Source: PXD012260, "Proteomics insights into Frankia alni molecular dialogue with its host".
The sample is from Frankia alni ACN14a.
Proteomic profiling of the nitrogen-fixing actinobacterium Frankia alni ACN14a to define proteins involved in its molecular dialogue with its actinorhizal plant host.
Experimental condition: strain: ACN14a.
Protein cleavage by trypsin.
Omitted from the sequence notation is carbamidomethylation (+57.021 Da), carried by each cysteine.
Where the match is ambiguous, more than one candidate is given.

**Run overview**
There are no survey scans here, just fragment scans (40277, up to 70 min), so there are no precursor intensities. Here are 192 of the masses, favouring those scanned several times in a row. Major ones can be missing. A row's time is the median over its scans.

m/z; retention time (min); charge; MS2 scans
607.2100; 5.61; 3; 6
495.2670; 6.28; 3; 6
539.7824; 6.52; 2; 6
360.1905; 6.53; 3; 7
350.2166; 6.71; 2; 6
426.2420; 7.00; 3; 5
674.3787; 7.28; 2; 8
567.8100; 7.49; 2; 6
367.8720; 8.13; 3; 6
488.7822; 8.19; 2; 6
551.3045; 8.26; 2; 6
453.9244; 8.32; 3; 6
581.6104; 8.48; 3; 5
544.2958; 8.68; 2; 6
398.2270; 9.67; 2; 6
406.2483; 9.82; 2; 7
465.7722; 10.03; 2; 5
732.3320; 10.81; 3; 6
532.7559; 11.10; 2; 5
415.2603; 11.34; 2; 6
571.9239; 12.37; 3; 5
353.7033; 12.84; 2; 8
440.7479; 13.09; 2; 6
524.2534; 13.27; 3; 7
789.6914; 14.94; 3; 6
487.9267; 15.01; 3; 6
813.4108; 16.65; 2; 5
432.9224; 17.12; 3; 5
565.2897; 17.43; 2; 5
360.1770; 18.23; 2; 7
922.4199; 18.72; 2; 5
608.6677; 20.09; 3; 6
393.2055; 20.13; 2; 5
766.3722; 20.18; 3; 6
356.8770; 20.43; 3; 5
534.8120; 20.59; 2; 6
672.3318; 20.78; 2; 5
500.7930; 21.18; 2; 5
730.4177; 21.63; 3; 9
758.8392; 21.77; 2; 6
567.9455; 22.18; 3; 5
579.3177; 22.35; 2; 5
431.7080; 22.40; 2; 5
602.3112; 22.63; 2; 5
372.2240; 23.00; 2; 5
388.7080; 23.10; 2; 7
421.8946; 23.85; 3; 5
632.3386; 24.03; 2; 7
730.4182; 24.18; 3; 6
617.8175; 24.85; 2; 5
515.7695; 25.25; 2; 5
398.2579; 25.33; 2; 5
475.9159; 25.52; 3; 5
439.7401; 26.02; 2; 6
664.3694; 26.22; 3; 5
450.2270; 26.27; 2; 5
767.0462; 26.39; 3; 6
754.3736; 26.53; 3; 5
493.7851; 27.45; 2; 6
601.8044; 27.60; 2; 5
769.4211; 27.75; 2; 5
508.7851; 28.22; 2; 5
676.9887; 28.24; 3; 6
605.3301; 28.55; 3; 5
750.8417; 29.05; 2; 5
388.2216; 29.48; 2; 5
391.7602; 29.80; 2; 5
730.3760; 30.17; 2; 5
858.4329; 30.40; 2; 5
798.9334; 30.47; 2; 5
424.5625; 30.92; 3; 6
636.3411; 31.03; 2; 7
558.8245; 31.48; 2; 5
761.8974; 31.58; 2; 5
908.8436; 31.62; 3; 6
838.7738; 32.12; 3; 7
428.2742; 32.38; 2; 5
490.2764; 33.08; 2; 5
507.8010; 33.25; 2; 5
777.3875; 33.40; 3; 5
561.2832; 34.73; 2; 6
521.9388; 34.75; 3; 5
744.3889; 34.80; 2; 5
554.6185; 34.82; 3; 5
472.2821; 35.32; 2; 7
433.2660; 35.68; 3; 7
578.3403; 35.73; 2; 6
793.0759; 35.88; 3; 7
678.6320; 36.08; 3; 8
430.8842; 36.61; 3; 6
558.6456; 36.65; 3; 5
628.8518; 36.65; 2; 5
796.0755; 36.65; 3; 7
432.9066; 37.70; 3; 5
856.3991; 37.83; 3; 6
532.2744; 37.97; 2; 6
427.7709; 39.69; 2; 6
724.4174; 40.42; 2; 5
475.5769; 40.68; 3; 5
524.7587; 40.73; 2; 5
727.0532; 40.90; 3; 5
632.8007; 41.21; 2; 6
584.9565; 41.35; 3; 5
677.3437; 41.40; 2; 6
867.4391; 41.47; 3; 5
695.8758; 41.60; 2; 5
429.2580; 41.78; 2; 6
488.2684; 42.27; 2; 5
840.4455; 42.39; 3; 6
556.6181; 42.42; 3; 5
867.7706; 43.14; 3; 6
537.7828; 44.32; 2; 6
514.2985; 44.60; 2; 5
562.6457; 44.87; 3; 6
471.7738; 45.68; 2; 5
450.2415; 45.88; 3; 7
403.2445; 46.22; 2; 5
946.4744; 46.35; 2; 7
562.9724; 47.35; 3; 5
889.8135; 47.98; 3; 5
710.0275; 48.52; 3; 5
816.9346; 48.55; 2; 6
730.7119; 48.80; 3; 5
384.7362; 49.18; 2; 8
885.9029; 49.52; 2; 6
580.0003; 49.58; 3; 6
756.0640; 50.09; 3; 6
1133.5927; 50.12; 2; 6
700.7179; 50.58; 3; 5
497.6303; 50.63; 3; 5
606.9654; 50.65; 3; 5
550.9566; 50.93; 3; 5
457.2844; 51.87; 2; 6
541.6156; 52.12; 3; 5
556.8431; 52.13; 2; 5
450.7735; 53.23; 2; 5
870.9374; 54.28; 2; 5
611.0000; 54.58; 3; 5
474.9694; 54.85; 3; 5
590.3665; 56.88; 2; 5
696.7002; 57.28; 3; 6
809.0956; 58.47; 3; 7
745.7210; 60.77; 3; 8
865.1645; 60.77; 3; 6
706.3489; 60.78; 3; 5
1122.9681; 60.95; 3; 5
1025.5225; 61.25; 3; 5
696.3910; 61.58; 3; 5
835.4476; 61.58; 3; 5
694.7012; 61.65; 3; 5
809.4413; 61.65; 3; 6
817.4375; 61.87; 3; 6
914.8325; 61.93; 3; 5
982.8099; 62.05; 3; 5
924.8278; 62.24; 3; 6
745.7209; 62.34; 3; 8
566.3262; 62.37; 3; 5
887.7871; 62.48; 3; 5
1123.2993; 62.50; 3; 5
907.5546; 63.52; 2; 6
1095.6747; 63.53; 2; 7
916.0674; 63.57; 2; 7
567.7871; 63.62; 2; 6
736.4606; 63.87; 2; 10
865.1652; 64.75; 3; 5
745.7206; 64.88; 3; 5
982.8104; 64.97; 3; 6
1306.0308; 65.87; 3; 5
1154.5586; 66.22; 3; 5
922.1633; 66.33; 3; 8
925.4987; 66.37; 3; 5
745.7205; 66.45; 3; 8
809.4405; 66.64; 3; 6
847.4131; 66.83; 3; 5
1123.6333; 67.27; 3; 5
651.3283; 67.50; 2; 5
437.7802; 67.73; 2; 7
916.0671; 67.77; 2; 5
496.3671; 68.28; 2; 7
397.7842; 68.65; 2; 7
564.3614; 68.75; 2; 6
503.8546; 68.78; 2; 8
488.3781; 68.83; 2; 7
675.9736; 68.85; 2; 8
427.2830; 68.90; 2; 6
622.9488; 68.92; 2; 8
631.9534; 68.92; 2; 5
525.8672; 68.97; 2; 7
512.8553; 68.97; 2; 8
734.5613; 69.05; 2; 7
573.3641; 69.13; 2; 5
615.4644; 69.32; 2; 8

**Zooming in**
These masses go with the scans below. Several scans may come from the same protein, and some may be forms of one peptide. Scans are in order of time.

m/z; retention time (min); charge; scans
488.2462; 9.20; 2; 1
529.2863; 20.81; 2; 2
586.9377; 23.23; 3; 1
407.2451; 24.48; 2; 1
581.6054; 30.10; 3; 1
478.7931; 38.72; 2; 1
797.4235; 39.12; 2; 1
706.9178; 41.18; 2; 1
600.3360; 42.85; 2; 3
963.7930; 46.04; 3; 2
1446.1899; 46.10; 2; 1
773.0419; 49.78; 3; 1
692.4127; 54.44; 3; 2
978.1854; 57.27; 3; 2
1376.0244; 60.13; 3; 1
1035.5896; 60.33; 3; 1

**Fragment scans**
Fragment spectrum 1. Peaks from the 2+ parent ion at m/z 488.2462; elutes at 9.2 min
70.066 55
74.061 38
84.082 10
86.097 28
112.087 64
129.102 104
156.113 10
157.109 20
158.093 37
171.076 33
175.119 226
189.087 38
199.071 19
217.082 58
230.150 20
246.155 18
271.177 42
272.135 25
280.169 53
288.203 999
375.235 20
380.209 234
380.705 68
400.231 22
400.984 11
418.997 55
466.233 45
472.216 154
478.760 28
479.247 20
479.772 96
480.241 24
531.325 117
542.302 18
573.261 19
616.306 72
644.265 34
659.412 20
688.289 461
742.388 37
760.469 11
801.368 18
Assigned peaks:
mz,ion
175.119,y1 +R
288.203,y2 +I
280.169,y4^2+ +RD
380.209,y6^2+ +AE
217.082,b2 +TD
573.261,b5 +AER
688.289,b6 +D
801.368,b7 +I
157.109,y1-18
158.093,y1-17
271.177,y2-17
542.302,y4-17
742.388,y6-17
199.071,b2-18
74.061,a1
189.087,a2
272.135,RD internal
472.216,DAER internal
86.097,immonium L/I
112.087,immonium R-17
Proposed peptide: TDAERDIR, secure
Protein: Isocitrate dehydrogenase [NADP] (icd, Q0RKL6)

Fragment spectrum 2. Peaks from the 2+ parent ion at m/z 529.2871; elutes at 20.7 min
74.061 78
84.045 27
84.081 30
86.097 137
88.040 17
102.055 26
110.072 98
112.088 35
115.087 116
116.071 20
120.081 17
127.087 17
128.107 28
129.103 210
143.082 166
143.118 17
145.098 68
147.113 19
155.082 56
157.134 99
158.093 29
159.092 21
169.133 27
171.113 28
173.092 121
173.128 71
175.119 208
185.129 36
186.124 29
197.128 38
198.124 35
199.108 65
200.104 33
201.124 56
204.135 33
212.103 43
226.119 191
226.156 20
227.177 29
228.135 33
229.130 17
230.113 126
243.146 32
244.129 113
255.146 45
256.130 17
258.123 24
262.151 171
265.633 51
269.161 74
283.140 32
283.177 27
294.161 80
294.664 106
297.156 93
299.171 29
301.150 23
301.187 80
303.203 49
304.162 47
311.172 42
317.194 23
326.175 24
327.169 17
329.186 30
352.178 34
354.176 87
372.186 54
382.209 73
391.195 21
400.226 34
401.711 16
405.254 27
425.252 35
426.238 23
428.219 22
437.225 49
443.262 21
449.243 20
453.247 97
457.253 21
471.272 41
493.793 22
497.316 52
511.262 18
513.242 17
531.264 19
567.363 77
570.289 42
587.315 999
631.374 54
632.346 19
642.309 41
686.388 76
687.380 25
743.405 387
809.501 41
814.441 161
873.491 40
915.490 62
Assigned peaks:
mz,ion
175.119,y1 +R
262.151,y2 +S
391.195,y3 +E
587.315,y5 +PV
294.161,y5^2+
686.388,y6 +V
743.405,y7 +G
814.441,y8 +A
915.490,y9 +T
143.082,b2 +AA
244.129,b3 +T
372.186,b5 +AG
158.093,y1-17
570.289,y5-17
449.243,y9-18^2+
226.119,b3-18
297.156,b4-18
354.176,b5-18
453.247,b6-18
115.087,a2
145.098,AT-28 internal
155.082,AT-18 internal
169.133,VP-28 internal
173.092,AT internal
197.128,VP internal
212.103,TAG-18 internal
228.135,AGV internal
230.113,TAG internal
301.150,ATAG internal
74.061,immonium T
84.045,immonium E-18
102.055,immonium E
112.088,immonium R-17
Proposed peptide: AATAGVPVESR, secure
Protein: Isocitrate dehydrogenase [NADP] (icd, Q0RKL6)

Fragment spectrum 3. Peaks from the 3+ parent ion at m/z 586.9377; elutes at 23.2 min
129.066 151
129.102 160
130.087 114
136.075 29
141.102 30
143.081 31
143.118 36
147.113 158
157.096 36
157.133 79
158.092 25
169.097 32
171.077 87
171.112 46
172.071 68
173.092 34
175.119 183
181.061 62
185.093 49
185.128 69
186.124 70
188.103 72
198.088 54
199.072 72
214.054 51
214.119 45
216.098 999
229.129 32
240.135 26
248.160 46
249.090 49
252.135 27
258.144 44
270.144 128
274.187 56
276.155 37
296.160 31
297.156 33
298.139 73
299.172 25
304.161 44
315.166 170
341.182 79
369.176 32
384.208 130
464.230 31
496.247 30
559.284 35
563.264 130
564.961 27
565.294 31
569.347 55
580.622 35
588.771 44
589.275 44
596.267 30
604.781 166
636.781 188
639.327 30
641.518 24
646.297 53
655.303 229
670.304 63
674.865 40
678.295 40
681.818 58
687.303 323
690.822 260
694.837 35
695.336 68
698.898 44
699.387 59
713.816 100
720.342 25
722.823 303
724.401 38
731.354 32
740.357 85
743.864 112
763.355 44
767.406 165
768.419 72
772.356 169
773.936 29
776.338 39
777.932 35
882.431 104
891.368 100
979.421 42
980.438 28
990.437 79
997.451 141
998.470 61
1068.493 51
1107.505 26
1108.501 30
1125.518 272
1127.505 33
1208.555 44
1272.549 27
Assigned peaks:
mz,ion
147.113,y1 +K
276.155,y2 +E
767.406,y6
384.208,y6^2+
882.431,y7 +D
997.451,y8 +D
1068.493,y9 +A
1125.518,y10 +G
563.264,y10^2+
1272.549,y11 +M(+15.99)
636.781,y11^2+
687.303,y12^2+ +T
722.823,y13^2+ +A
772.356,y14^2+ +V
216.098,b2 +TN
315.166,b3 +V
129.102,y1-18
130.087,y1-17
258.144,y2-18
980.438,y8-17
1107.505,y10-18
1208.555,y11-64
604.781,y11-64^2+
655.303,y12-64^2+
678.295,y12-18^2+
690.822,y13-64^2+
713.816,y13-18^2+
740.357,y14-64^2+
763.355,y14-18^2+
198.088,b2-18
199.072,b2-17
297.156,b3-18
298.139,b3-17
369.176,b4-17
188.103,a2
129.066,GA internal
143.118,VA-28 internal
171.112,VA internal
173.092,AT internal
186.124,NV-28 internal
214.119,NV internal
249.090,TM(+15.99) internal
1108.501,y10-18 isotope
Proposed peptide: TNVATM(+15.99)GADDFRSTEK, secure
Protein: Isocitrate dehydrogenase [NADP] (icd, Q0RKL6)

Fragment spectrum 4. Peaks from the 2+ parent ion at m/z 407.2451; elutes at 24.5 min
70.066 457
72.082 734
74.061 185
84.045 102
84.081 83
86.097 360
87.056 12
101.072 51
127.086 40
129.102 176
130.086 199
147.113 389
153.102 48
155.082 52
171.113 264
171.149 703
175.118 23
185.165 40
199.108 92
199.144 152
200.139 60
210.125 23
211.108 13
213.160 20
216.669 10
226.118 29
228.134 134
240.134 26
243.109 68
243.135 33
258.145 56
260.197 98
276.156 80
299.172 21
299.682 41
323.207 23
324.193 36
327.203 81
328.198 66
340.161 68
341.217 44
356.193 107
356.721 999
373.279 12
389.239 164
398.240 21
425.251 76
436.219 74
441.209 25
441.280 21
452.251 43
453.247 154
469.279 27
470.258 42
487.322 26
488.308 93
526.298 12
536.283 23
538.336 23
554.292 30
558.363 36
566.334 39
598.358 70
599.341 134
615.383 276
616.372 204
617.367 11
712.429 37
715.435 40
Assigned peaks:
mz,ion
147.113,y1 +K
260.197,y2 +I
373.279,y3 +I
487.322,y4 +N
558.363,y5 +A
615.383,y6 +G
712.429,y7 +P
356.721,y7^2+
199.108,b2 +TP
441.209,b5 +GAN
554.292,b6 +I
129.102,y1-18
130.086,y1-17
598.358,y6-17
299.682,y6-17^2+
536.283,b6-18
74.061,a1
171.113,a2
228.134,a3
526.298,a6
398.240,parent-18^2+
127.086,PG-28 internal
155.082,PG internal
226.118,PGA internal
243.109,GAN internal
299.172,ANI internal
340.161,PGAN internal
341.217,NII internal
356.193,GANI internal
453.247,PGANI internal
566.334,PGANII internal
70.066,immonium P
84.081,immonium K-17
86.097,immonium L/I
87.056,immonium N
Proposed peptide: TPGANIIK, secure
Protein: Isocitrate dehydrogenase [NADP] (icd, Q0RKL6)
Likely interfering peptide: VVQVLEK (2+, m/z 407.76): b2 199.144, y2 276.156, b3 327.203, y3 389.239, y4 488.308, y6 715.435

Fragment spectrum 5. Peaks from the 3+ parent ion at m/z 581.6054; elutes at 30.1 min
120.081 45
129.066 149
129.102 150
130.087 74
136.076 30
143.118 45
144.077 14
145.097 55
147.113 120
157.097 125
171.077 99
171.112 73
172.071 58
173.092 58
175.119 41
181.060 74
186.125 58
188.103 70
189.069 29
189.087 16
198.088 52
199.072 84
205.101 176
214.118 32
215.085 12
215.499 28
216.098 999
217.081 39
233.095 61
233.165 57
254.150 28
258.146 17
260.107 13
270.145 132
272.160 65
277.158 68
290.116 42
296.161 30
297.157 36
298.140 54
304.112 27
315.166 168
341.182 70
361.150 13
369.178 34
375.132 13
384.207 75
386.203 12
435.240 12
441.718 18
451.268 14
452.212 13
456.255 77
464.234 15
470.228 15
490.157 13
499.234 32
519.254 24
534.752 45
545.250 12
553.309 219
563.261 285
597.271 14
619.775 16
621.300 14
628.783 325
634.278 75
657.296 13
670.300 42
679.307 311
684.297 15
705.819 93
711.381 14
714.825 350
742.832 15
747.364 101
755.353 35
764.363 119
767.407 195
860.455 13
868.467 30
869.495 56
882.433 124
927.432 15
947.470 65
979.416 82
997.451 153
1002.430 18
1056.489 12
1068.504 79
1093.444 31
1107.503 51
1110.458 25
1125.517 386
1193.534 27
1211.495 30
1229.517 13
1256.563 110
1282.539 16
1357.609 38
Against scan 3, this peptide measures about 16.00 Da lighter. The peaks in common include that scan's y1, y6, y6^2+, y7, y8, y9, y10 and y10^2+. Shifted by that mass, divided by the ion's charge: scan 3's y11 to 1256.563, y11^2+ to 628.783, y12^2+ to 679.307, y13^2+ to 714.825, y14^2+ to 764.363.
Assigned peaks:
mz,ion
147.113,y1 +K
464.234,y4 +STE
767.407,y6 +FR
384.207,y6^2+
882.433,y7 +D
441.718,y7^2+
997.451,y8 +D
499.234,y8^2+
1068.504,y9 +A
534.752,y9^2+
1125.517,y10 +G
563.261,y10^2+
1256.563,y11 +M
628.783,y11^2+
1357.609,y12 +T
679.307,y12^2+
714.825,y13^2+ +A
764.363,y14^2+ +V
216.098,b2 +TN
315.166,b3 +V
386.203,b4 +A
129.102,y1-18
130.087,y1-17
258.146,y2-18
1107.503,y10-18
619.775,y11-18^2+
670.300,y12-18^2+
705.819,y13-18^2+
755.353,y14-18^2+
198.088,b2-18
199.072,b2-17
297.157,b3-18
298.140,b3-17
369.178,b4-17
470.228,b5-17
657.296,b7-18
188.103,a2
129.066,GA internal
143.118,VA-28 internal
145.097,AT-28 internal
171.077,ST-18 internal
171.112,VA internal
173.092,AT internal
186.125,NV-28 internal
189.069,MG internal
189.087,ST internal
205.101,TM-28 internal
214.118,NV internal
215.085,TM-18 internal
233.095,TM internal
254.150,VAT-18 internal
260.107,MGA internal
272.160,VAT internal
290.116,TMG internal
375.132,MGAD internal
120.081,immonium F
Proposed peptide: TNVATMGADDFRSTEK, secure
Protein: Isocitrate dehydrogenase [NADP] (icd, Q0RKL6)
Likely interfering peptide: IFYQHEDCVPPSPR (3+, m/z 582.27): y1 175.119, y4 456.255, y5 553.309, y8 927.432, b8 1093.444, y10 1193.534

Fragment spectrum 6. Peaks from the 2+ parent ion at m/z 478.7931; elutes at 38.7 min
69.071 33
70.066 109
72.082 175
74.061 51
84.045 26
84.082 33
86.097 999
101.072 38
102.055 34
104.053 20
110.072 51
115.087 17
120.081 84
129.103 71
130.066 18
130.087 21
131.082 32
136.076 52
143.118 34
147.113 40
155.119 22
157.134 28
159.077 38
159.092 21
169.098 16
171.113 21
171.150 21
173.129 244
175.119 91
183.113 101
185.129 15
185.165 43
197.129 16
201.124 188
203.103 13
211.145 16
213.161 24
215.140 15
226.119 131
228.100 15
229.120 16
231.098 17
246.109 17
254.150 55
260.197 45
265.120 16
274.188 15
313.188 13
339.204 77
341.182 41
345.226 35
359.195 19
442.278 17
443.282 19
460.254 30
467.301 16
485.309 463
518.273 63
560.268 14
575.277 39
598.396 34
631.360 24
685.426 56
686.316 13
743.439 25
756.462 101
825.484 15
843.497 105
Assigned peaks:
mz,ion
147.113,y1 +K
260.197,y2 +L
485.309,y4 +PQ
598.396,y5 +I
685.426,y6 +S
756.462,y7 +A
843.497,y8 +S
201.124,b2 +IS
359.195,b4 +AS
129.103,y1-18
130.087,y1-17
467.301,y4-18
825.484,y8-18
183.113,b2-18
254.150,b3-18
341.182,b4-18
173.129,a2
131.082,SA-28 internal
159.077,SA internal
211.145,IP internal
226.119,PQ internal
228.100,SAS-18 internal
246.109,SAS internal
339.204,IPQ internal
70.066,immonium P
84.045,immonium Q-17
84.082,immonium K-17
86.097,immonium L/I
101.072,immonium Q
Proposed peptide: ISASIPQLK, secure
Protein: Isocitrate dehydrogenase [NADP] (icd, Q0RKL6)

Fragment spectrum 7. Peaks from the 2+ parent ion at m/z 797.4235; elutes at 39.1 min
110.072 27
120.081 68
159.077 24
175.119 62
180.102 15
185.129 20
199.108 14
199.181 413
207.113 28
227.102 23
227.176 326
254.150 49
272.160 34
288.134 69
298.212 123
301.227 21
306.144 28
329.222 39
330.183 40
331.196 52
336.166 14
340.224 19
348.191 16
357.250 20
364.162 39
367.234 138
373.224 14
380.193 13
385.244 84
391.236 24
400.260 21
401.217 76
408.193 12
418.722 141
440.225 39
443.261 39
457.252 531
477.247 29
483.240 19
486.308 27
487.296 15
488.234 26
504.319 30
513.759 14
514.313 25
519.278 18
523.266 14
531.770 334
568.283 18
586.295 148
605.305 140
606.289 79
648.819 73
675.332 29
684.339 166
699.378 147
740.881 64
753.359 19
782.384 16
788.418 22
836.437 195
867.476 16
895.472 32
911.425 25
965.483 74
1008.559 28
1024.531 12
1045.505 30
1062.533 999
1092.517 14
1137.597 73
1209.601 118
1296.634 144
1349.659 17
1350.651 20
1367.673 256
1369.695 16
Assigned peaks:
mz,ion
175.119,y1 +R
457.252,y4 +PGQ
586.295,y5 +E
699.378,y6 +L
836.437,y7 +H
418.722,y7^2+
965.483,y8 +E
483.240,y8^2+
1062.533,y9 +P
531.770,y9^2+
1209.601,y10 +F
605.305,y10^2+
1296.634,y11 +S
648.819,y11^2+
1367.673,y12 +A
684.339,y12^2+
740.881,y13^2+ +I
227.176,b2 +II
298.212,b3 +A
385.244,b4 +S
895.472,b8
1008.559,b9 +L
1137.597,b10 +E
440.225,y4-17
568.283,y5-18
1045.505,y9-17
1349.659,y12-18
1350.651,y12-17
675.332,y12-18^2+
367.234,b4-18
199.181,a2
357.250,a4
867.476,a8
788.418,parent-18^2+
159.077,AS internal
185.129,IA internal
199.108,PE-28 internal
227.102,PE internal
254.150,IAS-18 internal
272.160,IAS internal
288.134,ASF-18 internal
306.144,ASF internal
364.162,PEH internal
380.193,EHL internal
477.247,PEHL internal
606.289,PEHLE internal
110.072,immonium H
120.081,immonium F
Proposed peptide: IIASFPEHLEPGQR, secure
Protein: Isocitrate dehydrogenase [NADP] (icd, Q0RKL6)

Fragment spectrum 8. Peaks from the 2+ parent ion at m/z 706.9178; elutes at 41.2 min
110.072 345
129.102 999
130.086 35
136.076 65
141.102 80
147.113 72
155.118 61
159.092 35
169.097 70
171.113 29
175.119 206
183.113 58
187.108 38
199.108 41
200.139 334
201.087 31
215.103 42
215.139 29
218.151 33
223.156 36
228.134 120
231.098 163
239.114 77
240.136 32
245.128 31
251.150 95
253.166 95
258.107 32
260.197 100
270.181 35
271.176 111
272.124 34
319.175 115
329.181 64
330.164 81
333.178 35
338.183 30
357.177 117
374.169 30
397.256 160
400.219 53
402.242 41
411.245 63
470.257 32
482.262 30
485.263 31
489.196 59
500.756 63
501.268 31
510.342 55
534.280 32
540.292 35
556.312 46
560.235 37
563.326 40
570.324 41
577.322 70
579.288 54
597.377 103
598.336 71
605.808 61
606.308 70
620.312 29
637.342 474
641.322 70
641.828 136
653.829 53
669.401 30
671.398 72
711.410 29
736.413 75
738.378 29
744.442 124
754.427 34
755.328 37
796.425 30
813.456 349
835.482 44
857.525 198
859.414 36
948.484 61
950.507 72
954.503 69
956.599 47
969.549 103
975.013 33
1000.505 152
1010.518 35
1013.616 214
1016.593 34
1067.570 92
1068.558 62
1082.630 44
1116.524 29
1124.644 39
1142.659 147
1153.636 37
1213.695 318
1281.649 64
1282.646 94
Assigned peaks:
mz,ion
147.113,y1 +K
260.197,y2 +L
397.256,y3 +H
510.342,y4 +L
597.377,y5 +S
744.442,y6 +F
857.525,y7 +L
956.599,y8 +V
1013.616,y9 +G
1142.659,y10 +E
1213.695,y11 +A
671.398,y12^2+ +K
200.139,b2 +AK
271.176,b3 +A
400.219,b4 +E
556.312,b6 +GV
1153.636,b11
577.322,b11^2+
129.102,y1-18
130.086,y1-17
1124.644,y10-18
183.113,b2-17
253.166,b3-18
258.107,AEG internal
270.181,GVL internal
329.181,KAE internal
338.183,SLH internal
357.177,AEGV internal
110.072,immonium H
Proposed peptide: AKAEGVLFSLHLK, secure
Protein: Isocitrate dehydrogenase [NADP] (icd, Q0RKL6)
Likely interfering peptide: APAGTRIEVDGVDVVPEVHR (3+, m/z 706.04): b2 169.097, y1 175.119, b3 240.136, y3 411.245, y4 540.292, y5 637.342, y6 736.413, y7 835.482, y8 950.507, b13 1281.649

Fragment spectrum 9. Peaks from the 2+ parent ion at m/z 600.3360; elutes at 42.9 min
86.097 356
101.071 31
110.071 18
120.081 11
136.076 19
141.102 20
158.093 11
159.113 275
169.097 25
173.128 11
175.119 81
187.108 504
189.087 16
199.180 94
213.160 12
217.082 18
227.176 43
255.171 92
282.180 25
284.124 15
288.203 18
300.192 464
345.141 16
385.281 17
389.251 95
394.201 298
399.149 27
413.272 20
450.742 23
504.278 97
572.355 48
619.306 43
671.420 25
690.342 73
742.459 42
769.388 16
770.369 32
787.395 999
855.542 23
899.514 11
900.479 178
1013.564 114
Assigned peaks:
mz,ion
175.119,y1 +R
288.203,y2 +L
389.251,y3 +T
504.278,y4 +D
619.306,y5 +D
690.342,y6 +A
787.395,y7 +P
394.201,y7^2+
900.479,y8 +L
450.742,y8^2+
1013.564,y9 +I
187.108,b2 +SV
300.192,b3 +I
413.272,b4 +L
158.093,y1-17
769.388,y7-18
770.369,y7-17
169.097,b2-18
282.180,b3-18
159.113,a2
385.281,a4
189.087,DT-28 internal
199.180,IL-28 internal
213.160,VI internal
217.082,DT internal
227.176,IL internal
284.124,PAD internal
399.149,PADD internal
86.097,immonium L/I
Proposed peptide: SVILPADDTLR, secure
Protein: Isocitrate dehydrogenase [NADP] (icd, Q0RKL6)

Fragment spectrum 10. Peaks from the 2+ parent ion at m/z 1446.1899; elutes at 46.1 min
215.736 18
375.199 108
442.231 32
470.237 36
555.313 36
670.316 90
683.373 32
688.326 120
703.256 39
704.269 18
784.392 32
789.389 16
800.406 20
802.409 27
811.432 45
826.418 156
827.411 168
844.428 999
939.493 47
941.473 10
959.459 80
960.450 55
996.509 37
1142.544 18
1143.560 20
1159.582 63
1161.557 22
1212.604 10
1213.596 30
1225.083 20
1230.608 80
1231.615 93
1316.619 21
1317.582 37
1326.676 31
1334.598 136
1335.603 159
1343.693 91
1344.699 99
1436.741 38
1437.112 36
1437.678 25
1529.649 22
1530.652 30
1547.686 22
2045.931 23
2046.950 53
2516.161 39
Assigned peaks:
mz,ion
375.199,y3 +AER
844.428,y7
959.459,y8 +D
1334.598,y11 +YPD
442.231,b5
555.313,b6 +L
683.373,b7 +Q
811.432,b8 +Q
939.493,b9 +Q
996.509,b10 +G
1159.582,b11 +Y
1230.608,b12 +A
1343.693,b13 +L
2045.931,b19
826.418,y7-18
827.411,y7-17
1317.582,y11-17
1529.649,y13-17
1142.544,b11-17
1212.604,b12-18
1213.596,b12-17
1326.676,b13-17
470.237,DPRT internal
670.316,PRTDAE internal
703.256,PDYPDD internal
1231.615,b12 isotope
1335.603,y11 isotope
1344.699,b13 isotope
1530.652,y13-17 isotope
2046.950,b19 isotope
Proposed peptide: AAVAELQQQGYALPDYPDDPRTDAER with an M+2 precursor, secure
Protein: Isocitrate dehydrogenase [NADP] (icd, Q0RKL6)

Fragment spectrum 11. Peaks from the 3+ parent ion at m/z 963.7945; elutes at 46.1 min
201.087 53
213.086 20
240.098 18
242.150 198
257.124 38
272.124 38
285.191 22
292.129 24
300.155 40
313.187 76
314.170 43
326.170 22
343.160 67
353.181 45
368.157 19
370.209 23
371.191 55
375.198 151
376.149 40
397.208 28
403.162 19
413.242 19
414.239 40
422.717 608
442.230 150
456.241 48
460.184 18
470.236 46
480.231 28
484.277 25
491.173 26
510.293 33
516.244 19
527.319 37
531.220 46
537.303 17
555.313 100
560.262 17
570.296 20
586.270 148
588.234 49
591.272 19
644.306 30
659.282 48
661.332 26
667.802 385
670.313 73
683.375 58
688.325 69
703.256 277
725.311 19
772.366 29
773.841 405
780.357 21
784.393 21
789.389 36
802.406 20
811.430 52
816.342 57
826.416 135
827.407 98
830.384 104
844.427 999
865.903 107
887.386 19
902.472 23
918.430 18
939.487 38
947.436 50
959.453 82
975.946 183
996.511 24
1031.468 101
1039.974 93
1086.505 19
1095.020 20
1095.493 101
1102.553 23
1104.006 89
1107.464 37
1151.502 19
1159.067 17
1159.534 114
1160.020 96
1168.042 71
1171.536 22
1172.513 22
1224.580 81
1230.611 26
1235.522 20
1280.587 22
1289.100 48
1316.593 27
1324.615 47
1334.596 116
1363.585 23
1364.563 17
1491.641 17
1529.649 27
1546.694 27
Assigned peaks:
mz,ion
375.198,y3 +AER
591.272,y5 +TD
844.427,y7 +PR
422.717,y7^2+
959.453,y8 +D
480.231,y8^2+
1171.536,y10 +PD
586.270,y10^2+
1334.596,y11 +Y
667.802,y11^2+
725.311,y12^2+ +D
773.841,y13^2+ +P
830.384,y14^2+ +L
865.903,y15^2+ +A
947.436,y16^2+ +Y
975.946,y17^2+ +G
1039.974,y18^2+ +Q
1104.006,y19^2+ +Q
1168.042,y20^2+ +Q
1224.580,y21^2+ +L
1289.100,y22^2+ +E
1324.615,y23^2+ +A
242.150,b3 +AAV
313.187,b4 +A
442.230,b5 +E
555.313,b6 +L
683.375,b7 +Q
811.430,b8 +Q
939.487,b9 +Q
996.511,b10 +G
1230.611,b12 +YA
826.416,y7-18
827.407,y7-17
1316.593,y11-18
1529.649,y13-17
1031.468,y18-17^2+
1095.493,y19-17^2+
1280.587,y22-17^2+
537.303,b6-18
285.191,a4
527.319,a6
201.087,AE internal
213.086,PD internal
257.124,QQ internal
292.129,GYA internal
300.155,VAE internal
314.170,AEL internal
326.170,LPD internal
353.181,ELQ-18 internal
370.209,LQQ internal
371.191,ELQ internal
376.149,PDY internal
397.208,ALPD internal
413.242,VAEL internal
470.236,DPRT internal
588.234,PDYPD internal
670.313,PRTDAE internal
703.256,PDYPDD internal
Proposed peptide: AAVAELQQQGYALPDYPDDPRTDAER, secure
Protein: Isocitrate dehydrogenase [NADP] (icd, Q0RKL6)

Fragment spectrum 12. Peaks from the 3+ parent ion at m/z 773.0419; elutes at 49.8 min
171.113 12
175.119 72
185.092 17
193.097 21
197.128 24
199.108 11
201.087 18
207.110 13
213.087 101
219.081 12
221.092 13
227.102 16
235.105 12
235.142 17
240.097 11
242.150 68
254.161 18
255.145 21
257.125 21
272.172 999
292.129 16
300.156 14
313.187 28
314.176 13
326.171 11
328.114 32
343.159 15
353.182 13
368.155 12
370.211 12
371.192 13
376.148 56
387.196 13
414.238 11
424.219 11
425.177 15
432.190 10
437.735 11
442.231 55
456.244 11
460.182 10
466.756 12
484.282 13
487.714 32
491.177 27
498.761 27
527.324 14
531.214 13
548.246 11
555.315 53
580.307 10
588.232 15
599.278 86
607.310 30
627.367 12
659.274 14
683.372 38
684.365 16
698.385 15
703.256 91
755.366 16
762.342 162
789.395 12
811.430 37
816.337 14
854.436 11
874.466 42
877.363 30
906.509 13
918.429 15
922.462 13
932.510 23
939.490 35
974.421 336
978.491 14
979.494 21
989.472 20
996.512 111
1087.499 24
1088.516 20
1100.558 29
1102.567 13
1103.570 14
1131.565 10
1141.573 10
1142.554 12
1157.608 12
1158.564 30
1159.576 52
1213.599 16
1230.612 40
Against scan 11, this peptide measures about 572.26 Da lighter. The peaks in common include scan 11's b4, b5, b6, b7, b8, b9, b10 and b12. Moved by the same mass, divided by the ion's charge: that scan's y7 to 272.172 (y2 here), y8 to 387.196 (y3 here), y10 to 599.278 (y5 here), y11 to 762.342 (y6 here), y13^2+ to 487.714 (y8^2+ here).
Assigned peaks:
mz,ion
175.119,y1 +R
272.172,y2 +P
387.196,y3 +D
599.278,y5 +PD
762.342,y6 +Y
877.363,y7 +D
974.421,y8 +P
487.714,y8^2+
1087.499,y9 +L
242.150,b3 +AAV
313.187,b4 +A
442.231,b5 +E
555.315,b6 +L
683.372,b7 +Q
811.430,b8 +Q
939.490,b9 +Q
996.512,b10 +G
1159.576,b11 +Y
1230.612,b12 +A
254.161,y2-18
255.145,y2-17
424.219,b5-18
922.462,b9-17
979.494,b10-17
1141.573,b11-18
1142.554,b11-17
414.238,a5
171.113,AV internal
185.092,PD-28 internal
193.097,GY-28 internal
201.087,AE internal
213.087,PD internal
221.092,GY internal
257.125,QQ internal
292.129,GYA internal
300.156,VAE internal
326.171,LPD internal
328.114,PDD internal
353.182,ELQ-18 internal
370.211,LQQ internal
371.192,ELQ internal
376.148,PDY internal
491.177,DYPD internal
588.232,PDYPD internal
703.256,PDYPDD internal
Proposed peptide: AAVAELQQQGYALPDYPDDPR, secure
Protein: Isocitrate dehydrogenase [NADP] (icd, Q0RKL6)
Likely interfering peptide: VYEAIVKGENIPEPGIPESFK (3+, m/z 772.74): y5 607.310, y8 874.466, y10 1100.558, b10 1103.570

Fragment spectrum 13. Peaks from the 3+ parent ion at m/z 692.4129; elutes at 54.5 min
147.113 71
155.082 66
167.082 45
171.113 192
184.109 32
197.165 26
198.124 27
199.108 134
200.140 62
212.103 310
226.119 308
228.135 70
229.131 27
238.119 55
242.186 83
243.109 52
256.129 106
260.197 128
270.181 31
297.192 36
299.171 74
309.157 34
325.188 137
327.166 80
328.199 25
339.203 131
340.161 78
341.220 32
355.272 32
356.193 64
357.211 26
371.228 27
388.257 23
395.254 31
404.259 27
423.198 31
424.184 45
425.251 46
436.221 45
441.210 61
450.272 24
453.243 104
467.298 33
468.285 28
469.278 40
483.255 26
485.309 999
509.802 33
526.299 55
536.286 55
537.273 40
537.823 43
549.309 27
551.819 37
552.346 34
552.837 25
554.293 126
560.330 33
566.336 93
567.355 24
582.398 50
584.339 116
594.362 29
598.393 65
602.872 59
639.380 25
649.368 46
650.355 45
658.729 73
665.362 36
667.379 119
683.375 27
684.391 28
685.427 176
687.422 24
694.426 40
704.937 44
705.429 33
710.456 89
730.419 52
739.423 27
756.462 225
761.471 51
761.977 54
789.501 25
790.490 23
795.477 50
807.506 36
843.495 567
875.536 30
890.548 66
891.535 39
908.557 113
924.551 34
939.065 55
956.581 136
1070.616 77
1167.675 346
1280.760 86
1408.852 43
Relative to scan 6, this peptide measures about 1118.65 Da heavier. The peaks in common include scan 6's y1, y2, y4, y5, y6, y7 and y8.
Assigned peaks:
mz,ion
147.113,y1 +K
260.197,y2 +L
388.257,y3 +Q
485.309,y4 +P
598.393,y5 +I
685.427,y6 +S
756.462,y7 +A
843.495,y8 +S
956.581,y9 +I
1070.616,y10 +N
1167.675,y11 +P
584.339,y11^2+
1280.760,y12 +L
1408.852,y13 +K
704.937,y13^2+
761.471,y14^2+ +I
939.065,y18^2+
658.729,y19^3+ +P
199.108,b2 +TP
256.129,b3 +G
327.166,b4 +A
441.210,b5 +N
554.293,b6 +I
667.379,b7 +I
795.477,b8 +K
908.557,b9 +L
560.330,b11^2+ +PN
739.423,b15^2+
242.186,y2-18
371.228,y3-17
467.298,y4-18
468.285,y4-17
238.119,b3-18
309.157,b4-18
423.198,b5-18
424.184,b5-17
536.286,b6-18
649.368,b7-18
650.355,b7-17
890.548,b9-18
891.535,b9-17
551.819,b11-17^2+
730.419,b15-18^2+
171.113,a2
228.135,a3
299.171,a4
526.299,a6
639.380,a7
155.082,PG internal
184.109,PN-28 internal
198.124,PQ-28 internal
212.103,PN internal
226.119,PQ internal
243.109,GAN internal
325.188,LPN internal
339.203,IPQ internal
340.161,PGAN internal
341.220,NII internal
355.272,IIK internal
356.193,GANI internal
453.243,PGANI internal
483.255,PNISA internal
761.977,y14^2+ isotope
Proposed peptide: TPGANIIKLPNISASIPQLK, secure
Protein: Isocitrate dehydrogenase [NADP] (icd, Q0RKL6)

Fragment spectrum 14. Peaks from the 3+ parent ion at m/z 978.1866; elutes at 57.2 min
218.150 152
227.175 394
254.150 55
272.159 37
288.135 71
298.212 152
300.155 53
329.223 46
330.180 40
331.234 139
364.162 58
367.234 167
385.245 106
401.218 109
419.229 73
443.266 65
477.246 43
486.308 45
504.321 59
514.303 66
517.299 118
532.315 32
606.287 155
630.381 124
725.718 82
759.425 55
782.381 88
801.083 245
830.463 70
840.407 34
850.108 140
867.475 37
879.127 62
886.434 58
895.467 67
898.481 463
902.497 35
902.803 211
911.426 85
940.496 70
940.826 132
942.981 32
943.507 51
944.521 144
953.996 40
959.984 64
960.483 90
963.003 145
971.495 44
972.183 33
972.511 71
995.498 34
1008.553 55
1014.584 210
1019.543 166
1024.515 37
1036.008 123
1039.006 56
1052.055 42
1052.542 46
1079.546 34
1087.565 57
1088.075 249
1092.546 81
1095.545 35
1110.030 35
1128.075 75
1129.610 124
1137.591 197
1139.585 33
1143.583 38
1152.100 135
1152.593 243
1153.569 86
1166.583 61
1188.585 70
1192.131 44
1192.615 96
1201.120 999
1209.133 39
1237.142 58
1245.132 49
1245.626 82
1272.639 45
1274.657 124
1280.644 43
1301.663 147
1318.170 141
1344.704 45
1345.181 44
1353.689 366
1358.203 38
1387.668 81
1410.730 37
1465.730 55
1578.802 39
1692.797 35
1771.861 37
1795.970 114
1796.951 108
Compared with scan 7, the neutral mass is about 1338.71 Da heavier. Shared peaks include that scan's b2, b3, b4, b8, b9 and b10. Shifted by that mass, divided by the ion's charge: that scan's y4 to 1795.970 (y17 here), y7^2+ to 1088.075 (y20^2+ here), y8^2+ to 1152.593 (y21^2+ here), y9^2+ to 1201.120 (y22^2+ here), y10^2+ to 1274.657 (y23^2+ here).
Assigned peaks:
mz,ion
218.150,y2 +AK
331.234,y3 +L
517.299,y5 +GE
630.381,y6 +L
759.425,y7 +E
830.463,y8 +A
1014.584,y10 +AL
1129.610,y11 +D
1795.970,y17
898.481,y17^2+
963.003,y18^2+ +E
1019.543,y19^2+ +L
1088.075,y20^2+ +H
1152.593,y21^2+ +E
1201.120,y22^2+ +P
1274.657,y23^2+ +F
1318.170,y24^2+ +S
1353.689,y25^2+ +A
902.803,y25^3+
940.496,y26^3+ +I
227.175,b2 +II
298.212,b3 +A
385.245,b4 +S
532.315,b5 +F
895.467,b8 +PEH
1008.553,b9 +L
1137.591,b10 +E
959.984,b17^2+
995.498,b18^2+ +A
1052.055,b19^2+ +L
1087.565,b20^2+ +A
1237.142,b23^2+ +ELG
1301.663,b24^2+ +E
1358.203,b25^2+ +L
953.996,y18-18^2+
1192.615,y22-17^2+
1345.181,y25-17^2+
367.234,b4-18
514.303,b5-18
1143.583,b21-17^2+
504.321,a5
867.475,a8
972.183,parent-18^3+
972.511,parent-17^3+
254.150,IAS-18 internal
272.159,IAS internal
300.155,DAL internal
364.162,PEH internal
419.229,IASF internal
477.246,PEHL internal
606.287,PEHLE internal
940.826,y26^3+ isotope
960.483,b17^2+ isotope
Proposed peptide: IIASFPEHLEPGQRIDDALAELGELAK, secure
Protein: Isocitrate dehydrogenase [NADP] (icd, Q0RKL6)

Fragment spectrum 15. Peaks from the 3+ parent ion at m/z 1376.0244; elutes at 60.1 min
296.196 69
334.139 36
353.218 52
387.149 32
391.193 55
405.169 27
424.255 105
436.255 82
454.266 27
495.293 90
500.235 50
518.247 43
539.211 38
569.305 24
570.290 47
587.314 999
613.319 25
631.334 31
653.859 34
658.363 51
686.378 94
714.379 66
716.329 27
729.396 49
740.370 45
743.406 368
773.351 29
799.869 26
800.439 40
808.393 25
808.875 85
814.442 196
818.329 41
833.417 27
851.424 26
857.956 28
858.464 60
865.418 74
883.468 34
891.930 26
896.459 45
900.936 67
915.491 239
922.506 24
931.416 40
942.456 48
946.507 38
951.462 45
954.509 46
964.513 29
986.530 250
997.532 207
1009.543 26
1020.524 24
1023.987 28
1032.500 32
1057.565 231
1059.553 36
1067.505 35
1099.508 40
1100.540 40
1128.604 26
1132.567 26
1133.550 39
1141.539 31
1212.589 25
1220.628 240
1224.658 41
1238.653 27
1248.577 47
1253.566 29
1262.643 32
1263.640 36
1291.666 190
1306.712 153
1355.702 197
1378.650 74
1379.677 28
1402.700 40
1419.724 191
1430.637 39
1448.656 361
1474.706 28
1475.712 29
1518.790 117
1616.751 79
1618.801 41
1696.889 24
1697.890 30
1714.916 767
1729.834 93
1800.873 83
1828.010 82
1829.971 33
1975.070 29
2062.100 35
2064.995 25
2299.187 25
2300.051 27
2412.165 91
Relative to scan 2, this peptide measures about 3068.49 Da heavier. Shared peaks include that scan's y3, y5, y6, y7, y8 and y9.
Assigned peaks:
mz,ion
391.193,y3 +ESR
587.314,y5 +PV
686.378,y6 +V
743.406,y7 +G
814.442,y8 +A
915.491,y9 +T
986.530,y10 +A
1057.565,y11 +A
1220.628,y12 +Y
1291.666,y13 +A
1419.724,y14 +Q
1518.790,y15 +V
1714.916,y17 +PV
857.956,y17^2+
1828.010,y18 +L
1975.070,y19 +F
2062.100,y20 +S
518.247,b5
631.334,b6 +I
1032.500,b9 +YTH
1133.550,b10 +T
1248.577,b11 +D
1448.656,b13 +EA
773.351,b14^2+ +P
1616.751,b15 +A
808.875,b15^2+
1729.834,b16 +L
865.418,b16^2+
1800.873,b17 +A
900.936,b17^2+
951.462,b18^2+ +T
2064.995,b19 +Y
2412.165,b22 +SFL
569.305,y5-18
570.290,y5-17
1402.700,y14-17
1697.890,y17-17
387.149,b4-18
500.235,b5-18
613.319,b6-18
1430.637,b13-18
799.869,b15-18^2+
891.930,b17-18^2+
942.456,b18-18^2+
1023.987,b19-18^2+
1067.505,b20-18^2+
296.196,PVV internal
353.218,APAL internal
424.255,PVVQ internal
454.266,PALAT internal
495.293,PVVQA internal
Proposed peptide: TDSTIIYTHTDEAPALATYSFLPVVQAYAATAGVPVESR, secure
Protein: Isocitrate dehydrogenase [NADP] (icd, Q0RKL6)

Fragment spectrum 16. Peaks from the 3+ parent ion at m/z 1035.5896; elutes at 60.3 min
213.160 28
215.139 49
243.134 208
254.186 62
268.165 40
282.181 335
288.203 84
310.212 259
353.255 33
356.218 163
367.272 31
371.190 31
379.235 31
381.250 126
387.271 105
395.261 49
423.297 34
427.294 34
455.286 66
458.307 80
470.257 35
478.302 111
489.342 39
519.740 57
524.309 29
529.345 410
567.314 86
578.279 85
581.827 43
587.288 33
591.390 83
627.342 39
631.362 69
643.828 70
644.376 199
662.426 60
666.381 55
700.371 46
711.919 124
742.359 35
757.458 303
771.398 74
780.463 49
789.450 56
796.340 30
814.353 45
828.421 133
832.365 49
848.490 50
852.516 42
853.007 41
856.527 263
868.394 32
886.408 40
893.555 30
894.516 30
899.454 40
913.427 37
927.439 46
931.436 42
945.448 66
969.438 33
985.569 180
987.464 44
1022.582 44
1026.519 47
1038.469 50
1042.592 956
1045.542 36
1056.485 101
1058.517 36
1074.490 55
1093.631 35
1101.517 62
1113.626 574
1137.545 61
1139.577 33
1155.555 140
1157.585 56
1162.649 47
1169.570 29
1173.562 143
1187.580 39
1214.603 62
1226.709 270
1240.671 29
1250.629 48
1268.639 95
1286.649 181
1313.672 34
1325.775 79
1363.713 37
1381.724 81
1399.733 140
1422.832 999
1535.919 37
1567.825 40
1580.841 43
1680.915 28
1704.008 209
Assigned peaks:
mz,ion
288.203,y2 +LR
387.271,y3 +V
458.307,y4 +A
529.345,y5 +A
644.376,y6 +D
757.458,y7 +I
379.235,y7^2+
856.527,y8 +V
985.569,y9 +E
1042.592,y10 +G
1113.626,y11 +A
1226.709,y12 +L
1325.775,y13 +V
1422.832,y14 +P
711.919,y14^2+
1535.919,y15 +L
1704.008,y17 +PA
852.516,y17^2+
243.134,b2 +IE
356.218,b3 +L
455.286,b4 +V
627.342,b6 +GD
742.359,b7 +D
886.408,b9 +GS
987.464,b10 +T
1074.490,b11 +S
1173.562,b12 +V
1286.649,b13 +L
1399.733,b14 +L
1567.825,b16 +PA
1680.915,b17 +L
1056.485,b11-18
1155.555,b12-18
1268.639,b13-18
1381.724,b14-18
215.139,a2
427.294,a4
213.160,LV internal
282.181,LPA internal
310.212,LPV internal
371.190,LAGE internal
381.250,ALPV internal
423.297,VLLP internal
478.302,PALPV internal
567.314,PVLAGE internal
591.390,PALPVL internal
Proposed peptide: IELVGDDGSTSVLLPALPVLAGEVIDAAVLR with an M+2 precursor, secure
Protein: Isocitrate dehydrogenase [NADP] (icd, Q0RKL6)

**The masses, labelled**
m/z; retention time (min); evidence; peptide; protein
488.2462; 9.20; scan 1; TDAERDIR; icd
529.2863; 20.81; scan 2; AATAGVPVESR; icd
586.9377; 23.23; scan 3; TNVATM(+15.99)GADDFRSTEK; icd
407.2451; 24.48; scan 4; TPGANIIK; icd
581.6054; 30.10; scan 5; TNVATMGADDFRSTEK; icd
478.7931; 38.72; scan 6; ISASIPQLK; icd
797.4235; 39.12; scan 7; IIASFPEHLEPGQR; icd
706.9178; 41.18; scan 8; AKAEGVLFSLHLK; icd
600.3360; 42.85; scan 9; SVILPADDTLR; icd
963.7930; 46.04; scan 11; AAVAELQQQGYALPDYPDDPRTDAER; icd
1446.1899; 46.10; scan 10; AAVAELQQQGYALPDYPDDPRTDAER with an M+2 precursor; icd
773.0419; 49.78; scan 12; AAVAELQQQGYALPDYPDDPR; icd
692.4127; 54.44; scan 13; TPGANIIKLPNISASIPQLK; icd
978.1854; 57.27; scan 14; IIASFPEHLEPGQRIDDALAELGELAK; icd
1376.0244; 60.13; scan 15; TDSTIIYTHTDEAPALATYSFLPVVQAYAATAGVPVESR; icd
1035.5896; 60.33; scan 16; IELVGDDGSTSVLLPALPVLAGEVIDAAVLR with an M+2 precursor; icd

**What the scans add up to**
- Scans 1, 2, 3, 4, 5, 6, 7, 8, 9, 10, 11, 12, 13, 14, 15 and 16: 14 peptides of Isocitrate dehydrogenase [NADP] (icd, Q0RKL6). These scans cover residues 2-40, 48-123, 171-228 and 243-255 of its 739 residues.